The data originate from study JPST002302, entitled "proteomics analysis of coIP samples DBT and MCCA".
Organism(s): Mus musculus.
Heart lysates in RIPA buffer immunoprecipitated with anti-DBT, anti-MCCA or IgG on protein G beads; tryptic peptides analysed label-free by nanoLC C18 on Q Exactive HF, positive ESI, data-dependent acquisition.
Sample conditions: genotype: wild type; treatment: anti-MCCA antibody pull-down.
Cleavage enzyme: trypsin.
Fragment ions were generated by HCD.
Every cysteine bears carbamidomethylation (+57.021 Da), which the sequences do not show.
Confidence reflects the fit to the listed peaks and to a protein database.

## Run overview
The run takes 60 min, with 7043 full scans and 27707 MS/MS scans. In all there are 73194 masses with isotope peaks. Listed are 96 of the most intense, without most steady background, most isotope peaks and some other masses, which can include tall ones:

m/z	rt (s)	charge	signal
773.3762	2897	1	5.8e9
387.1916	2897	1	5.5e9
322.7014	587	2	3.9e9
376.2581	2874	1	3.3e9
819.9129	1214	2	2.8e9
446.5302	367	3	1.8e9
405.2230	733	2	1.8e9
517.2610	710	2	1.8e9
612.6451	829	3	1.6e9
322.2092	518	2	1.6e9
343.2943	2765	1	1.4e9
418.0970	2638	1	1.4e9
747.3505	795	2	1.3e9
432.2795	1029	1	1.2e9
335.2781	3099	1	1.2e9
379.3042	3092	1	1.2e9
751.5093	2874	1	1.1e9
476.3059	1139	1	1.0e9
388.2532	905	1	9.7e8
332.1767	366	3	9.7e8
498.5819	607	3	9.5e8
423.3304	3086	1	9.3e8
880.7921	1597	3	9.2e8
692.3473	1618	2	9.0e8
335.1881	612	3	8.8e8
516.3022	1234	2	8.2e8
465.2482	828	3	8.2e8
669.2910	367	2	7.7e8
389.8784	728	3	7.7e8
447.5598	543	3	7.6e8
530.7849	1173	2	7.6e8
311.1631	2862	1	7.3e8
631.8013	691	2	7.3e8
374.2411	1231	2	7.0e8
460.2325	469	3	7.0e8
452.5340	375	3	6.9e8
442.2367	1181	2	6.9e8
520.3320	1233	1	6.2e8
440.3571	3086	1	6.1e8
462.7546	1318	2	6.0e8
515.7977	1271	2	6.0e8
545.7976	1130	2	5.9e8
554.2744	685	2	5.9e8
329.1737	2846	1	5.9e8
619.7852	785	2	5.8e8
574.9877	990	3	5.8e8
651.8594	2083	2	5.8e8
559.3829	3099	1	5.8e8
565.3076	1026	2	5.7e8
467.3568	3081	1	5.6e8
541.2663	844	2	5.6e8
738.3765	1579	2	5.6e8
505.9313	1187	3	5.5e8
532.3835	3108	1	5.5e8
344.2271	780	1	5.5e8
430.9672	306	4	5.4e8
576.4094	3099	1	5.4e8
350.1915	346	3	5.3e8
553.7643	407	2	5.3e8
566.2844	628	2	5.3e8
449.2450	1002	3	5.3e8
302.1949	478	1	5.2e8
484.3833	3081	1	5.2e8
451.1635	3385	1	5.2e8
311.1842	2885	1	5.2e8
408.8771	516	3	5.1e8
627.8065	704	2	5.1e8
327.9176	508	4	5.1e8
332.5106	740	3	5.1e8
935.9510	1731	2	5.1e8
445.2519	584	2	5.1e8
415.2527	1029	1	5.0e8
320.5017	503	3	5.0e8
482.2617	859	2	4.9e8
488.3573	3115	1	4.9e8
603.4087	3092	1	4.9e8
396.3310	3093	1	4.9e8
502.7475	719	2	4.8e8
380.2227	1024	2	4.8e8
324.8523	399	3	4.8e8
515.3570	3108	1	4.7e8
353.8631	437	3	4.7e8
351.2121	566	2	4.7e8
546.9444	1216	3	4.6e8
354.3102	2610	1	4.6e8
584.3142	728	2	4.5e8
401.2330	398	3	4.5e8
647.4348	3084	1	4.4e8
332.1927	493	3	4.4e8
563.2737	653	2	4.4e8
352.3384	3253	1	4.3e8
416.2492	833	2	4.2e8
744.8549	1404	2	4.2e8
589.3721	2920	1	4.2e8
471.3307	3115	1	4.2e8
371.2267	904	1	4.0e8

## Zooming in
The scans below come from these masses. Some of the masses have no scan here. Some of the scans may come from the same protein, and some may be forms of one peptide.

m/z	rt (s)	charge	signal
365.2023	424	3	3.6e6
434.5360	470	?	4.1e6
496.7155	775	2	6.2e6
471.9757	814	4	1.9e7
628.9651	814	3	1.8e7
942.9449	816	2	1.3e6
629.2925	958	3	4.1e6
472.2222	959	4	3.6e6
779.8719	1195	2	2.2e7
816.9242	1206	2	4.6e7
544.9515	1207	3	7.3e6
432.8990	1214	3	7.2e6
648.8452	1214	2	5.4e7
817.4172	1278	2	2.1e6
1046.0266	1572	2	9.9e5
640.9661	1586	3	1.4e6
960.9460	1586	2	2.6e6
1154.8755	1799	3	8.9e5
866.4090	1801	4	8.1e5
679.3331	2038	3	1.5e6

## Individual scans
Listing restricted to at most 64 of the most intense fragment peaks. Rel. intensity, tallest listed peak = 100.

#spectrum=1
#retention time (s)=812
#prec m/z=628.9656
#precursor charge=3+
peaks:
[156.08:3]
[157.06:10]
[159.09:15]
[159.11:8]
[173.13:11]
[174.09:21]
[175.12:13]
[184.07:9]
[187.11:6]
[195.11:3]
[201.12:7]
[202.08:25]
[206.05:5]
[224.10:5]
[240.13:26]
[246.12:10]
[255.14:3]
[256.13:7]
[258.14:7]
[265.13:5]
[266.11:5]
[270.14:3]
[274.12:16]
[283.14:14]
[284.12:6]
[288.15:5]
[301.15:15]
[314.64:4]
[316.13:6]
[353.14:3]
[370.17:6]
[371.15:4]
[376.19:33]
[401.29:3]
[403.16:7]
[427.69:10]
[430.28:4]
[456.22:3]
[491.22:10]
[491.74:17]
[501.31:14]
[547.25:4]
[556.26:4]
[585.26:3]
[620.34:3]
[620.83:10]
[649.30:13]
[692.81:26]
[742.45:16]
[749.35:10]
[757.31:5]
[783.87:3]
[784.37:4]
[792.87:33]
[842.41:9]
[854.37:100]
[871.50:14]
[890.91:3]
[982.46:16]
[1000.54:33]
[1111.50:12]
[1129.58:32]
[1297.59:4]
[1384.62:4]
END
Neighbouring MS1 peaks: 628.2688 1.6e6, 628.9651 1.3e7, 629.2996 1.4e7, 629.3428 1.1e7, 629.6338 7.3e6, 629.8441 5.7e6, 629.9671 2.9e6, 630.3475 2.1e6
Explained peaks:
y1 +R: 175.12
y4 +GGS: 376.19
y5 +D: 491.22
y6^2 +H: 314.64
y7 +E: 757.31
y8 +P: 854.37
y8^2: 427.69
y9 +K: 982.46
y9^2: 491.74
y10 +E: 1111.50
y10^2: 556.26
y11 +W: 1297.59
y11^2: 649.30
y12 +S: 1384.62
y12^2: 692.81
y13^2 +L: 749.35
y14^2 +S: 792.87
y15^2 +V: 842.41
b2 +NS: 202.08
b3 +V: 301.15
b14^2: 783.87
y10-H2O^2: 547.25
b2-H2O: 184.07
b3-H2O: 283.14
b3-NH3: 284.12
b4-H2O: 370.17
b4-NH3: 371.15
a2: 174.09
int(SV-CO): 159.11
int(SL-CO): 173.13
int(SV): 187.11
int(SL): 201.12
int(SW-CO): 246.12
int(SLS-H2O): 270.14
int(SW): 274.12
int(SLS): 288.15
int(WE): 316.13
int(SWE): 403.16
W immonium: 159.09
b14^2 13C: 784.37
Likeliest peptide: NSVSLSWEKPEHDGGSR
Match probability: 99%
Other contenders: none close
Probable co-eluting peptide: KEEELQAALAR (2+), giving b2 258.14, y4 430.28, y5 501.31, y7 742.45, y8 871.50, y9 1000.54, y10 1129.58

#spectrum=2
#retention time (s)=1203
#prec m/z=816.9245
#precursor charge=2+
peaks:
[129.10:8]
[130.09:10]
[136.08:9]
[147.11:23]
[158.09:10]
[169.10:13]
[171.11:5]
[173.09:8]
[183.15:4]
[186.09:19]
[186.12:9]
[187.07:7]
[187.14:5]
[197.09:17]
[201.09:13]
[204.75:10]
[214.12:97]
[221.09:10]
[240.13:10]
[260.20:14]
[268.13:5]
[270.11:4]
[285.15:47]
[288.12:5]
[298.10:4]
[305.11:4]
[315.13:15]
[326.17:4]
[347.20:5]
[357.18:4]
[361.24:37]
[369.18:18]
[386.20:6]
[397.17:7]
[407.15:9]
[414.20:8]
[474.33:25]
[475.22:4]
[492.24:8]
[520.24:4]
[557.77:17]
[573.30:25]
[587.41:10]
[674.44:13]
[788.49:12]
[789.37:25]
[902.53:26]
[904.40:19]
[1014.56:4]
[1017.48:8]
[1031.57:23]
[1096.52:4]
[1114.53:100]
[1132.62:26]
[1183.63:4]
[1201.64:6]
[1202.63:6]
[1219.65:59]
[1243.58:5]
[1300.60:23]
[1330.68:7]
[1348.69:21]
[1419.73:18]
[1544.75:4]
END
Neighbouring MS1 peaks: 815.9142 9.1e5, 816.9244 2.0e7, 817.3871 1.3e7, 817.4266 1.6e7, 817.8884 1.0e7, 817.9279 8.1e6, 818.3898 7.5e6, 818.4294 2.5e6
Explained peaks:
y1 +K: 147.11
y2 +I: 260.20
y3 +T: 361.24
y4 +L: 474.33
y5 +L: 587.41
y6 +S: 674.44
y7 +N: 788.49
y8 +N: 902.53
y9 +E: 1031.57
y10 +T: 1132.62
y11 +S: 1219.65
y12 +E: 1348.69
y13 +A: 1419.73
b2 +VN: 214.12
b3 +A: 285.15
b4 +E: 414.20
y1-H2O: 129.10
y1-NH3: 130.09
y11-H2O: 1201.64
y11-NH3: 1202.63
y12-H2O: 1330.68
b2-NH3: 197.09
b3-NH3: 268.13
b4-NH3: 397.17
a2: 186.12
a4: 386.20
int(NA-CO): 158.09
int(AE-CO): 173.09
int(NA): 186.09
int(AE): 201.09
int(AES-H2O): 270.11
int(AES): 288.12
int(NAE): 315.13
Likeliest peptide: VNAESTENNSLLTIK
Match probability: 99%
Other contenders: none close
Probable co-eluting peptide: YGIGEPLDSEPETAR (2+), giving b2 221.09, y3 347.20, b5 520.24, y5 573.30, y7 789.37, y8 904.40, y9 1017.48, y10 1114.53, y11 1243.58, y12 1300.60

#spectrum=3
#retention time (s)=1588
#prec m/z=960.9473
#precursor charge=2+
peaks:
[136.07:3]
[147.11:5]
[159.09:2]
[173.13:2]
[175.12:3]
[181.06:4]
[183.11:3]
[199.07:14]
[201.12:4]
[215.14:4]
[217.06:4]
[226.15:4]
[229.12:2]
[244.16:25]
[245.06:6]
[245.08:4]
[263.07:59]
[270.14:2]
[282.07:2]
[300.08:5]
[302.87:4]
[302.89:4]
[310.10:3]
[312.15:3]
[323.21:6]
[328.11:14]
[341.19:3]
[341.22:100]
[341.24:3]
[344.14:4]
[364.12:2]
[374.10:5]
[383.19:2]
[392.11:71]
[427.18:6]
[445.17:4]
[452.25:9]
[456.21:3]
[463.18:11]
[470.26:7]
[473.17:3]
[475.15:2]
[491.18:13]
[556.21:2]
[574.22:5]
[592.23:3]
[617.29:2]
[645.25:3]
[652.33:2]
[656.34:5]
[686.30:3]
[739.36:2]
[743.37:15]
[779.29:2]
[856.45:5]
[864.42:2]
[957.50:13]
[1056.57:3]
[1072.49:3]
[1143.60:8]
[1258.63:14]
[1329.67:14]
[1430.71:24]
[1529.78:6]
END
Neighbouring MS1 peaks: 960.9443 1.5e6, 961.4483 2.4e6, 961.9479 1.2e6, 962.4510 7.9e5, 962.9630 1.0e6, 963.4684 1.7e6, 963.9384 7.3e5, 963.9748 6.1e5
Explained peaks:
y1 +K: 147.11
y2 +P: 244.16
y3 +P: 341.22
y4 +E: 470.26
y5 +W: 656.34
y6 +S: 743.37
y7 +L: 856.45
y8 +T: 957.50
y9 +V: 1056.57
y10 +S: 1143.60
y11 +D: 1258.63
y12 +A: 1329.67
y13 +T: 1430.71
y14 +V: 1529.78
b2 +M[Oxidation]D: 263.07
b3 +E: 392.11
b4 +V: 491.18
b5 +T: 592.23
y2-H2O: 226.15
y3-H2O: 323.21
y4-H2O: 452.25
b2-CH4SO: 199.07
b2-H2O: 245.06
b3-CH4SO: 328.11
b3-H2O: 374.10
b4-CH4SO: 427.18
b4-H2O: 473.17
b5-H2O: 574.22
b6-H2O: 645.25
a3: 364.12
a4: 463.18
int(VT-CO): 173.13
int(VT-H2O): 183.11
int(VT): 201.12
int(TL): 215.14
int(EV): 229.12
int(DE): 245.08
int(DEV): 344.14
W immonium: 159.09
Likeliest peptide: M[Oxidation]DEVTADSVTLSWEPPK
Match probability: 99%
Other contenders: none close

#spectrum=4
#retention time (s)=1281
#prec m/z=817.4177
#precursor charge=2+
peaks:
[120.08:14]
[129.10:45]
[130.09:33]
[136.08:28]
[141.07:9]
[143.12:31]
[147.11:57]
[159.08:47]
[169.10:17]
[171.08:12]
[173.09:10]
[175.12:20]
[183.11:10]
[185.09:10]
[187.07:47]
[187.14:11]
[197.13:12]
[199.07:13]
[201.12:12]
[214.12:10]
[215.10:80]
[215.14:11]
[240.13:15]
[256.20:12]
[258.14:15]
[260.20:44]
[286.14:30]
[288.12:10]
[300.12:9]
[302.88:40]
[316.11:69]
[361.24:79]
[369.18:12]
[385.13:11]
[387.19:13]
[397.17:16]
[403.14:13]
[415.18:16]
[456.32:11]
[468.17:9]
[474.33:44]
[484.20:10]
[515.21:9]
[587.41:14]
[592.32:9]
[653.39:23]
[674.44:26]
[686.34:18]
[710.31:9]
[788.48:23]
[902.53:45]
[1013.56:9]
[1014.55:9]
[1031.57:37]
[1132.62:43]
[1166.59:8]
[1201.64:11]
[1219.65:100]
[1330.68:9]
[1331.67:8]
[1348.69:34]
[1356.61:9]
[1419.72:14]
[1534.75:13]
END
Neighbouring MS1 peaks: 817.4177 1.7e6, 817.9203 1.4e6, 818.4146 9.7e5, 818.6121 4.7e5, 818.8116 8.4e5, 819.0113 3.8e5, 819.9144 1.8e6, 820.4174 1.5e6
Compared with scan 2, the neutral mass is about 0.99 Da heavier. Shared peaks include scan 2's y6, y7, y8, y9, y10, y11, y12 and y13. Moved by the same mass: scan 2's b2 to 215.10, b3 to 286.14, b4 to 415.18.
Explained peaks:
y1 +K: 147.11
y2 +I: 260.20
y3 +T: 361.24
y4 +L: 474.33
y5 +L: 587.41
y6 +S: 674.44
y7 +N: 788.48
y8 +N: 902.53
y9 +E: 1031.57
y10 +T: 1132.62
y11 +S: 1219.65
y12 +E: 1348.69
y13 +A: 1419.72
y14 +N[Deamidated]: 1534.75
b2 +VN[Deamidated]: 215.10
b3 +A: 286.14
b4 +E: 415.18
y1-H2O: 129.10
y1-NH3: 130.09
y4-H2O: 456.32
y9-H2O: 1013.56
y9-NH3: 1014.55
y11-H2O: 1201.64
y12-H2O: 1330.68
y12-NH3: 1331.67
b4-H2O: 397.17
b5-H2O: 484.20
b13-H2O: 1356.61
a3: 258.14
a4: 387.19
int(N[Deamidated]A-CO): 159.08
int(SL-H2O): 183.11
int(N[Deamidated]A): 187.07
int(LT-CO): 187.14
int(LT-H2O): 197.13
int(SL): 201.12
int(LT): 215.14
int(AES): 288.12
int(N[Deamidated]AE): 316.11
int(N[Deamidated]AES): 403.14
Likeliest peptide: VN[Deamidated]AESTENNSLLTIK
Match probability: 98%
Other contenders: none close

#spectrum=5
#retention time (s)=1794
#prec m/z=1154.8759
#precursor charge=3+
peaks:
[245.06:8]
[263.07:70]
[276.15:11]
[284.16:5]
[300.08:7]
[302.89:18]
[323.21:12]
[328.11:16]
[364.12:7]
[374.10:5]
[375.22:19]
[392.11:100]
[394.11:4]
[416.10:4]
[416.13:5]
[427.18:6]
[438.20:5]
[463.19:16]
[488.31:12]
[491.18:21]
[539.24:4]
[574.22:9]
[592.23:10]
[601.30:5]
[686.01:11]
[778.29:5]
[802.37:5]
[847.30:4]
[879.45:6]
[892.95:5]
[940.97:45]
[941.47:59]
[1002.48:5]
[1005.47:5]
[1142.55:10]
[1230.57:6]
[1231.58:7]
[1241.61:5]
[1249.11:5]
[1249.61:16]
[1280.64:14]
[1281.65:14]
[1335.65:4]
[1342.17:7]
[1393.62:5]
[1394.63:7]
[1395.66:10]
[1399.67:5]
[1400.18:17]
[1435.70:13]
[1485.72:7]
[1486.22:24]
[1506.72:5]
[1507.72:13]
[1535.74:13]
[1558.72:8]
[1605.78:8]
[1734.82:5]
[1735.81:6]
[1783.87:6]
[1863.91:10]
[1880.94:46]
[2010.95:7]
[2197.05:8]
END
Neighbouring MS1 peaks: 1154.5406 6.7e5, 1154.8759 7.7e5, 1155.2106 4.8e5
Explained peaks:
y2 +EK: 276.15
y3 +V: 375.22
y4 +I: 488.31
y7 +NNY: 879.45
y12: 1280.64
y14 +YD: 1558.72
y16 +PK: 1783.87
y17 +P: 1880.94
y17^2: 940.97
y22^2: 1249.11
y24^2 +SV: 1342.17
y25^2 +D: 1399.67
y27^2 +TA: 1485.72
b2 +M[Oxidation]D: 263.07
b3 +E: 392.11
b4 +V: 491.18
b5 +T: 592.23
b7 +AD: 778.29
y17-NH3: 1863.91
b2-H2O: 245.06
b3-CH4SO: 328.11
b3-H2O: 374.10
b4-CH4SO: 427.18
b5-H2O: 574.22
b8-H2O: 847.30
a3: 364.12
a4: 463.19
int(PPK): 323.21
int(PPKYD): 601.30
y17^2 13C: 941.47
y22^2 13C: 1249.61
y12 13C: 1281.65
y25^2 13C: 1400.18
y27^2 13C: 1486.22
Likeliest peptide: M[Oxidation]DEVTADSVTLSWEPPKYDGGSSINNYIVEK at M+2
Match probability: 99%
Other contenders: none close

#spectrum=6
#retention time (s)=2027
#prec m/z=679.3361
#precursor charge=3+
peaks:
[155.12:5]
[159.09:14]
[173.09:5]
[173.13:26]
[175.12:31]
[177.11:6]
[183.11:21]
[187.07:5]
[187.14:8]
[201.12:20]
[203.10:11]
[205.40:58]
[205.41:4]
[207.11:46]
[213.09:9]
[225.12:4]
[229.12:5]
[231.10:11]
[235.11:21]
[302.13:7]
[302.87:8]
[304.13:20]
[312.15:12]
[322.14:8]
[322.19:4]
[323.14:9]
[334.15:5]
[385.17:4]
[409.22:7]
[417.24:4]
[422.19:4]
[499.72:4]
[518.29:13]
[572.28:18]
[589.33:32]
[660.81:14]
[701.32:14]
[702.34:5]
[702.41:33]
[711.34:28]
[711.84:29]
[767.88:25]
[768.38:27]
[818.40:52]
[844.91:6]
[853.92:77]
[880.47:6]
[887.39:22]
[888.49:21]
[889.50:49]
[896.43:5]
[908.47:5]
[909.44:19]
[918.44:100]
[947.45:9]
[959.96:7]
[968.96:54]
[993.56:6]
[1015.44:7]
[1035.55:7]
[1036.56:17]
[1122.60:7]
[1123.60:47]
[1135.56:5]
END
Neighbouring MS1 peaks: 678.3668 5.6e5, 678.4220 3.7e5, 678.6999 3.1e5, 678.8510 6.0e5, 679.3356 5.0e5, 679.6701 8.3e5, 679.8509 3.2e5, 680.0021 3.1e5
Explained peaks: no assignments
Likeliest peptide: unknown

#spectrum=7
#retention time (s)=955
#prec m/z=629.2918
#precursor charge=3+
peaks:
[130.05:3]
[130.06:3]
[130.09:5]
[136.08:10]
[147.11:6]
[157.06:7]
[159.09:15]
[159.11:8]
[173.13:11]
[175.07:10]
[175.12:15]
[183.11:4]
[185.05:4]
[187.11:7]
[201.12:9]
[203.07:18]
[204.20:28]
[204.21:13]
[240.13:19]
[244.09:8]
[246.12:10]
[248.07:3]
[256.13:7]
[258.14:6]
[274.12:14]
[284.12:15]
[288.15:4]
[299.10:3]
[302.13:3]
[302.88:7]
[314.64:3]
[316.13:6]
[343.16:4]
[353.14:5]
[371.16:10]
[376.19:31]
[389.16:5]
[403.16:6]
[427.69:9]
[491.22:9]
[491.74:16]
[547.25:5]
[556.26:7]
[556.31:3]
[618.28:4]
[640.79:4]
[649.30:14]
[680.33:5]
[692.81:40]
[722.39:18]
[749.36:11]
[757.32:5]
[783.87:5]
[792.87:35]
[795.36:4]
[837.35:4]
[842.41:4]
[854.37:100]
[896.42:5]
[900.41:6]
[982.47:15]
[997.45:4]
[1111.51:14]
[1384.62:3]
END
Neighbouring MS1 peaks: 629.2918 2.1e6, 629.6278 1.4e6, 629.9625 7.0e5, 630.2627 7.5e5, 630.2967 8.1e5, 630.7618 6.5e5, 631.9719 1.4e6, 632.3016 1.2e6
Against scan 1, the neutral mass is about 0.98 Da heavier. Shared peaks include that scan's y10, y10^2, y11^2, y12, y12^2, y13^2, y14^2 and y15^2. Moved by the same mass: that scan's b2 to 203.07, b3 to 302.13.
Explained peaks:
y1 +R: 175.12
y4 +GGS: 376.19
y5 +D: 491.22
y6^2 +H: 314.64
y7 +E: 757.32
y8 +P: 854.37
y8^2: 427.69
y9 +K: 982.47
y9^2: 491.74
y10 +E: 1111.51
y10^2: 556.26
y11^2 +W: 649.30
y12 +S: 1384.62
y12^2: 692.81
y13^2 +L: 749.36
y14^2 +S: 792.87
y15^2 +V: 842.41
b2 +N[Deamidated]S: 203.07
b3 +V: 302.13
b4 +S: 389.16
y8-NH3: 837.35
y10-H2O^2: 547.25
y11-NH3^2: 640.79
y14-H2O^2: 783.87
b2-H2O: 185.05
b3-H2O: 284.12
b4-H2O: 371.16
a2: 175.07
int(SV-CO): 159.11
int(SL-CO): 173.13
int(SL-H2O): 183.11
int(SV): 187.11
int(SL): 201.12
int(EK-H2O): 240.13
int(SW-CO): 246.12
int(EK): 258.14
int(SW): 274.12
int(SLS): 288.15
int(WE): 316.13
int(SWE): 403.16
W immonium: 159.09
Likeliest peptide: N[Deamidated]SVSLSWEKPEHDGGSR
Match probability: 98%
Other contenders: none close

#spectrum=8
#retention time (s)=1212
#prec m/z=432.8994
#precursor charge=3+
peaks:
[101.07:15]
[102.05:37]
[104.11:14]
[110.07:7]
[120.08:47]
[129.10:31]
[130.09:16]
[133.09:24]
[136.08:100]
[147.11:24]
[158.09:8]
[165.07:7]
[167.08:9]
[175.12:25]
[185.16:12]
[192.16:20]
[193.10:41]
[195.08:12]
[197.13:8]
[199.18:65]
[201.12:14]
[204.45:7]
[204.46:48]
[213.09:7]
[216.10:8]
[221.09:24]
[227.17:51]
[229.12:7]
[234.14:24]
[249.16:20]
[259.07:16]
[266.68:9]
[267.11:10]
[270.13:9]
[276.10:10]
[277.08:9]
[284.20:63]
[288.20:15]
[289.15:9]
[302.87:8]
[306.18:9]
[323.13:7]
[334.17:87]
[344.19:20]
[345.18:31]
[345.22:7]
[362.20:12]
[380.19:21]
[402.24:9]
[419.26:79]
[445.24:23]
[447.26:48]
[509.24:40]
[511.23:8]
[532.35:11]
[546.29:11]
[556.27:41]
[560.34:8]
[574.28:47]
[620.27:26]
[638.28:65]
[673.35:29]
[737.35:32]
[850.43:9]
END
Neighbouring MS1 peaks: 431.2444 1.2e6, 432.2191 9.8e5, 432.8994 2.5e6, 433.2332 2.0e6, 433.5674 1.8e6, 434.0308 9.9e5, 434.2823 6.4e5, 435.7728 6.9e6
Explained peaks:
y1 +K: 147.11
y2 +S: 234.14
y3 +Q: 362.20
y4 +M[Oxidation]: 509.24
y5 +E: 638.28
y6 +V: 737.35
y7 +I: 850.43
b2 +IL: 227.17
b3 +G: 284.20
b4 +Y: 447.26
b5 +I: 560.34
y1-H2O: 129.10
y1-NH3: 130.09
y3-H2O: 344.19
y3-NH3: 345.18
y4-CH4SO: 445.24
y5-CH4SO: 574.28
y5-H2O: 620.27
y6-CH4SO: 673.35
a2: 199.18
a4: 419.26
a5: 532.35
int(GY-CO): 193.10
int(VE-CO): 201.12
int(QS): 216.10
int(GY): 221.09
int(VE): 229.12
int(EM[Oxidation]-H2O): 259.07
int(M[Oxidation]Q): 276.10
int(EM[Oxidation]): 277.08
int(LGY): 334.17
Q immonium: 101.07
E immonium: 102.05
Y immonium: 136.08
Likeliest peptide: ILGYIVEM[Oxidation]QSK
Match probability: 99%
Other contenders: none close

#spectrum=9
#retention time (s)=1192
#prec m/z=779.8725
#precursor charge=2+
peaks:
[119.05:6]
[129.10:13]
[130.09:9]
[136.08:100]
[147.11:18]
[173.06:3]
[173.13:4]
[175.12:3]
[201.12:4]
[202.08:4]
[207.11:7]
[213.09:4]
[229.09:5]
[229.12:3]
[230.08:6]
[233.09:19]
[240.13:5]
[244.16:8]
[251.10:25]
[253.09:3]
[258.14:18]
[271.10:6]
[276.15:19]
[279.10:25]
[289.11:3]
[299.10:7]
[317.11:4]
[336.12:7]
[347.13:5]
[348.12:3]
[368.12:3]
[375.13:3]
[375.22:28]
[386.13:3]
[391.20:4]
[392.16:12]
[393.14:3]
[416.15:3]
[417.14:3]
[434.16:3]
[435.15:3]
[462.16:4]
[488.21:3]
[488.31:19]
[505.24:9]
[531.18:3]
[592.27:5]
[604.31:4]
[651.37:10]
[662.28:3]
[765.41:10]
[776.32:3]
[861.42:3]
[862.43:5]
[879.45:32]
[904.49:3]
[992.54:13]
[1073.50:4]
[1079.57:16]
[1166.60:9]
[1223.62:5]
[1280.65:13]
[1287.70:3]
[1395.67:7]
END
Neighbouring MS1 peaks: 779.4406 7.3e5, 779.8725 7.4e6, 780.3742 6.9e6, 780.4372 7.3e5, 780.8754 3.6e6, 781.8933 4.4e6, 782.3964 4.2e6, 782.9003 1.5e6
Explained peaks:
y1 +K: 147.11
y2 +E: 276.15
y3 +V: 375.22
y4 +I: 488.31
y5 +Y: 651.37
y6 +N: 765.41
y7 +N: 879.45
y8 +I: 992.54
y9 +S: 1079.57
y10 +S: 1166.60
y11 +G: 1223.62
y12 +G: 1280.65
y13 +D: 1395.67
b2 +YD: 279.10
b3 +G: 336.12
b4 +G: 393.14
y1-H2O: 129.10
y1-NH3: 130.09
y2-H2O: 258.14
y7-NH3: 862.43
b4-H2O: 375.13
b5-H2O: 462.16
b7-H2O: 662.28
b8-H2O: 776.32
a2: 251.10
int(DG): 173.06
int(SI-CO): 173.13
int(SI): 201.12
int(GGS): 202.08
int(NN): 229.09
int(VE): 229.12
int(DGG): 230.08
int(GGSS): 289.11
int(DGGS): 317.11
int(NYI): 391.20
int(NNY): 392.16
int(INNY): 505.24
Y immonium: 136.08
Likeliest peptide: YDGGSSINNYIVEK
Match probability: 99%
Other contenders: none close

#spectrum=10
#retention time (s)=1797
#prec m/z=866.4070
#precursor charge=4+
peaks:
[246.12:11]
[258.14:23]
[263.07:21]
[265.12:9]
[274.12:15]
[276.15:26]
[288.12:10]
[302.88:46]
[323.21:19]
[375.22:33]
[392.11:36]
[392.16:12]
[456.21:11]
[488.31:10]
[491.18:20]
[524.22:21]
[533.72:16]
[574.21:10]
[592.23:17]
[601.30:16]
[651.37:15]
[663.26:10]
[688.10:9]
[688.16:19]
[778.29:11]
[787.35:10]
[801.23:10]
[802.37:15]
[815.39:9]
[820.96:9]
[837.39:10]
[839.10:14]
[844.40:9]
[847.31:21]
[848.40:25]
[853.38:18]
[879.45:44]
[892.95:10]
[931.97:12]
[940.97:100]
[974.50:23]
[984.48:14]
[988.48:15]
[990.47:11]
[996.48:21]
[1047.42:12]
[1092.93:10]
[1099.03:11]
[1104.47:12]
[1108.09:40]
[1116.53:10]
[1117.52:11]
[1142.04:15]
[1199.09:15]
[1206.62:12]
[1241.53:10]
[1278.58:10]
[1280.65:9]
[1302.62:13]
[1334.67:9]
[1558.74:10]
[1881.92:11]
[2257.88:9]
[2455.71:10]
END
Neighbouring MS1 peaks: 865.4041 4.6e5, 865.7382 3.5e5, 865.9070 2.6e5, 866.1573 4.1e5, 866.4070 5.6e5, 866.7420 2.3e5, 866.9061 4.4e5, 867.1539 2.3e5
Explained peaks:
y2 +EK: 276.15
y3 +V: 375.22
y4 +I: 488.31
y5 +Y: 651.37
y7 +NN: 879.45
y12: 1280.65
y14 +YD: 1558.74
y17^2 +PPK: 940.97
y20^2 +SWE: 1142.04
b2 +M[Oxidation]D: 263.07
b3 +E: 392.11
b4 +V: 491.18
b5 +T: 592.23
b6 +A: 663.26
b7 +D: 778.29
y2-H2O: 258.14
y17-H2O^2: 931.97
y18-H2O^2: 996.48
b5-H2O: 574.21
b8-H2O: 847.31
b10-H2O: 1047.42
int(SW-CO): 246.12
int(SW): 274.12
int(TAD): 288.12
int(PPK): 323.21
int(NNY): 392.16
int(PPKYD): 601.30
Likeliest peptide: M[Oxidation]DEVTADSVTLSWEPPKYDGGSSINNYIVEK at M+2
Match probability: 99%
Other contenders: none close

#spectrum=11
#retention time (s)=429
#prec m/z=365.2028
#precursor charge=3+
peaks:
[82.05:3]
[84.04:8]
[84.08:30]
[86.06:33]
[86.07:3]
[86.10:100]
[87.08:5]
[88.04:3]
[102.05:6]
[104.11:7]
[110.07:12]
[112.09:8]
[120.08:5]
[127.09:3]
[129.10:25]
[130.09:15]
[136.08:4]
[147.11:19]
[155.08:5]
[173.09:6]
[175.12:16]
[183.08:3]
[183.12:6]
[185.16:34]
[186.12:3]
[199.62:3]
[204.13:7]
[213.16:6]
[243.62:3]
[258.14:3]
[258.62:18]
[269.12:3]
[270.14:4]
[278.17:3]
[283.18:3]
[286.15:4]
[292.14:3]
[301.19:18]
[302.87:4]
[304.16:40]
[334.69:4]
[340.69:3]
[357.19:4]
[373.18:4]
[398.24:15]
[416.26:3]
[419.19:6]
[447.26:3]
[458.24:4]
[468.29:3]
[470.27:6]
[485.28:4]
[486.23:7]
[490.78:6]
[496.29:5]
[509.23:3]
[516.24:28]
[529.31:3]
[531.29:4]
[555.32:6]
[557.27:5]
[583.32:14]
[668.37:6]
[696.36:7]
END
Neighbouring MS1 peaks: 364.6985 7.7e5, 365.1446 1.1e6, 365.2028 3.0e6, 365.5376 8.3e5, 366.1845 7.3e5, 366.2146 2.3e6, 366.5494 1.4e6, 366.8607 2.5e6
Explained peaks:
y1 +K: 147.11
y2 +G: 204.13
y3 +P: 301.19
y4 +P: 398.24
y4^2: 199.62
y8^2: 447.26
y9^2 +S: 490.78
b4: 486.23
b4^2: 243.62
b5^2 +P: 292.14
b6 +L: 696.36
y1-H2O: 129.10
y1-NH3: 130.09
y2-H2O: 186.12
y3-H2O: 283.18
b2-H2O: 183.08
a1: 86.06
a2: 173.09
a4: 458.24
a6: 668.37
int(SER): 373.18
int(ERPL): 496.29
E-H2O immonium: 84.04
K-NH3 immonium: 84.08
L/I immonium: 86.10
E immonium: 102.05
R-NH3 immonium: 112.09
Likeliest peptide: [Acetyl]-ASERPLPPGK
Match probability: 90%
Other contenders: none close

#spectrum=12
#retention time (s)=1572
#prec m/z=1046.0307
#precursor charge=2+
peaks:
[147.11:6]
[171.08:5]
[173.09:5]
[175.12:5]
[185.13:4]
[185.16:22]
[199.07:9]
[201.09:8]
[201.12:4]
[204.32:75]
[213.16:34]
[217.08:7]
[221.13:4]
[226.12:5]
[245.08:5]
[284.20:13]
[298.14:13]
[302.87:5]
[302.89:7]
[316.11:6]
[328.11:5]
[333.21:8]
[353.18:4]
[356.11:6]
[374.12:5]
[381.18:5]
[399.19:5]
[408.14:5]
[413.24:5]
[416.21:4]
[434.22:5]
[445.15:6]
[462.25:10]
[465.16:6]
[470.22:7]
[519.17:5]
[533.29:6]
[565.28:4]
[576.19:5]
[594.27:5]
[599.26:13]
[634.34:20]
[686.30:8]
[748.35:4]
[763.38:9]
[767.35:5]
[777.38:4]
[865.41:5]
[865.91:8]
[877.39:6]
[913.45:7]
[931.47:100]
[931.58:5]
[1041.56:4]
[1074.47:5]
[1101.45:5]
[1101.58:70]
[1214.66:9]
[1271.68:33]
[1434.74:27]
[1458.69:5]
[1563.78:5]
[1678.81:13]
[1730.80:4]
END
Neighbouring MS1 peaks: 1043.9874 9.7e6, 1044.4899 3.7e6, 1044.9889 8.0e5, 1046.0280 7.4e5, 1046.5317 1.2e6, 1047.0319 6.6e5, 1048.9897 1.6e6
Explained peaks:
y1 +K: 147.11
y3 +SV: 333.21
y4 +E: 462.25
y5 +A: 533.29
y6 +T: 634.34
y7 +E: 763.38
y9 +PA: 931.47
y11 +GL: 1101.58
y12 +I: 1214.66
y13 +G: 1271.68
y14 +Y: 1434.74
y15 +E: 1563.78
y16 +N[Deamidated]: 1678.81
b2 +VL: 213.16
b3 +A: 284.20
b4 +E: 413.24
b8: 877.39
y9-H2O: 913.45
a2: 185.16
int(TA): 173.09
int(LA): 185.13
int(ES-H2O): 199.07
int(AE): 201.09
int(ES): 217.08
int(EN[Deamidated]): 245.08
int(PAE): 298.14
int(AEN[Deamidated]): 316.11
int(EN[Deamidated]E-H2O): 356.11
int(EN[Deamidated]E): 374.12
int(PAET): 399.19
int(N[Deamidated]EY): 408.14
int(AEN[Deamidated]E): 445.15
int(N[Deamidated]EYG): 465.16
int(PAETA): 470.22
int(PAETAE): 599.26
Likeliest peptide: VLAEN[Deamidated]EYGIGLPAETAESVK
Match probability: 98%
Other contenders: none close

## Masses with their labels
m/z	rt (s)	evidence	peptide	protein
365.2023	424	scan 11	[Acetyl]-ASERPLPPGK	Ttn
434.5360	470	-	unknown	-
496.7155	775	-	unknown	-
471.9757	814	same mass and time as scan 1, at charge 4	NSVSLSWEKPEHDGGSR	Ttn
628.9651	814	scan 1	NSVSLSWEKPEHDGGSR	Ttn
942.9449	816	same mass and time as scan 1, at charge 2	NSVSLSWEKPEHDGGSR	Ttn
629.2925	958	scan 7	N[Deamidated]SVSLSWEKPEHDGGSR	Ttn
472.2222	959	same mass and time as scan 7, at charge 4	N[Deamidated]SVSLSWEKPEHDGGSR	Ttn
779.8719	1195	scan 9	YDGGSSINNYIVEK	Ttn
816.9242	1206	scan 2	VNAESTENNSLLTIK	Ttn
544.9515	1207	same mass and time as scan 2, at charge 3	VNAESTENNSLLTIK	Ttn
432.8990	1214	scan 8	ILGYIVEM[Oxidation]QSK	Ttn
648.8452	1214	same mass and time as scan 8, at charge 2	ILGYIVEM[Oxidation]QSK	Ttn
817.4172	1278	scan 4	VN[Deamidated]AESTENNSLLTIK	Ttn
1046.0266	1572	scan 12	VLAEN[Deamidated]EYGIGLPAETAESVK	Ttn
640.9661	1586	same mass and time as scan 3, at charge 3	M[Oxidation]DEVTADSVTLSWEPPK	Ttn
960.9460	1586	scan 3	M[Oxidation]DEVTADSVTLSWEPPK	Ttn
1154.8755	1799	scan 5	M[Oxidation]DEVTADSVTLSWEPPKYDGGSSINNYIVEK at M+2	Ttn
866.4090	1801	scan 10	M[Oxidation]DEVTADSVTLSWEPPKYDGGSSINNYIVEK at M+2	Ttn
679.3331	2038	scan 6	unknown	-

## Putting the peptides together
- Scans 1, 2, 3, 4, 5, 7, 8, 9, 10, 11 and 12: 8 peptides of Titin (Ttn, A2ASS6). These scans cover residues 23814-23843, 23852-23879, 23983-23997 and 24039-24069 of its 35213 residues.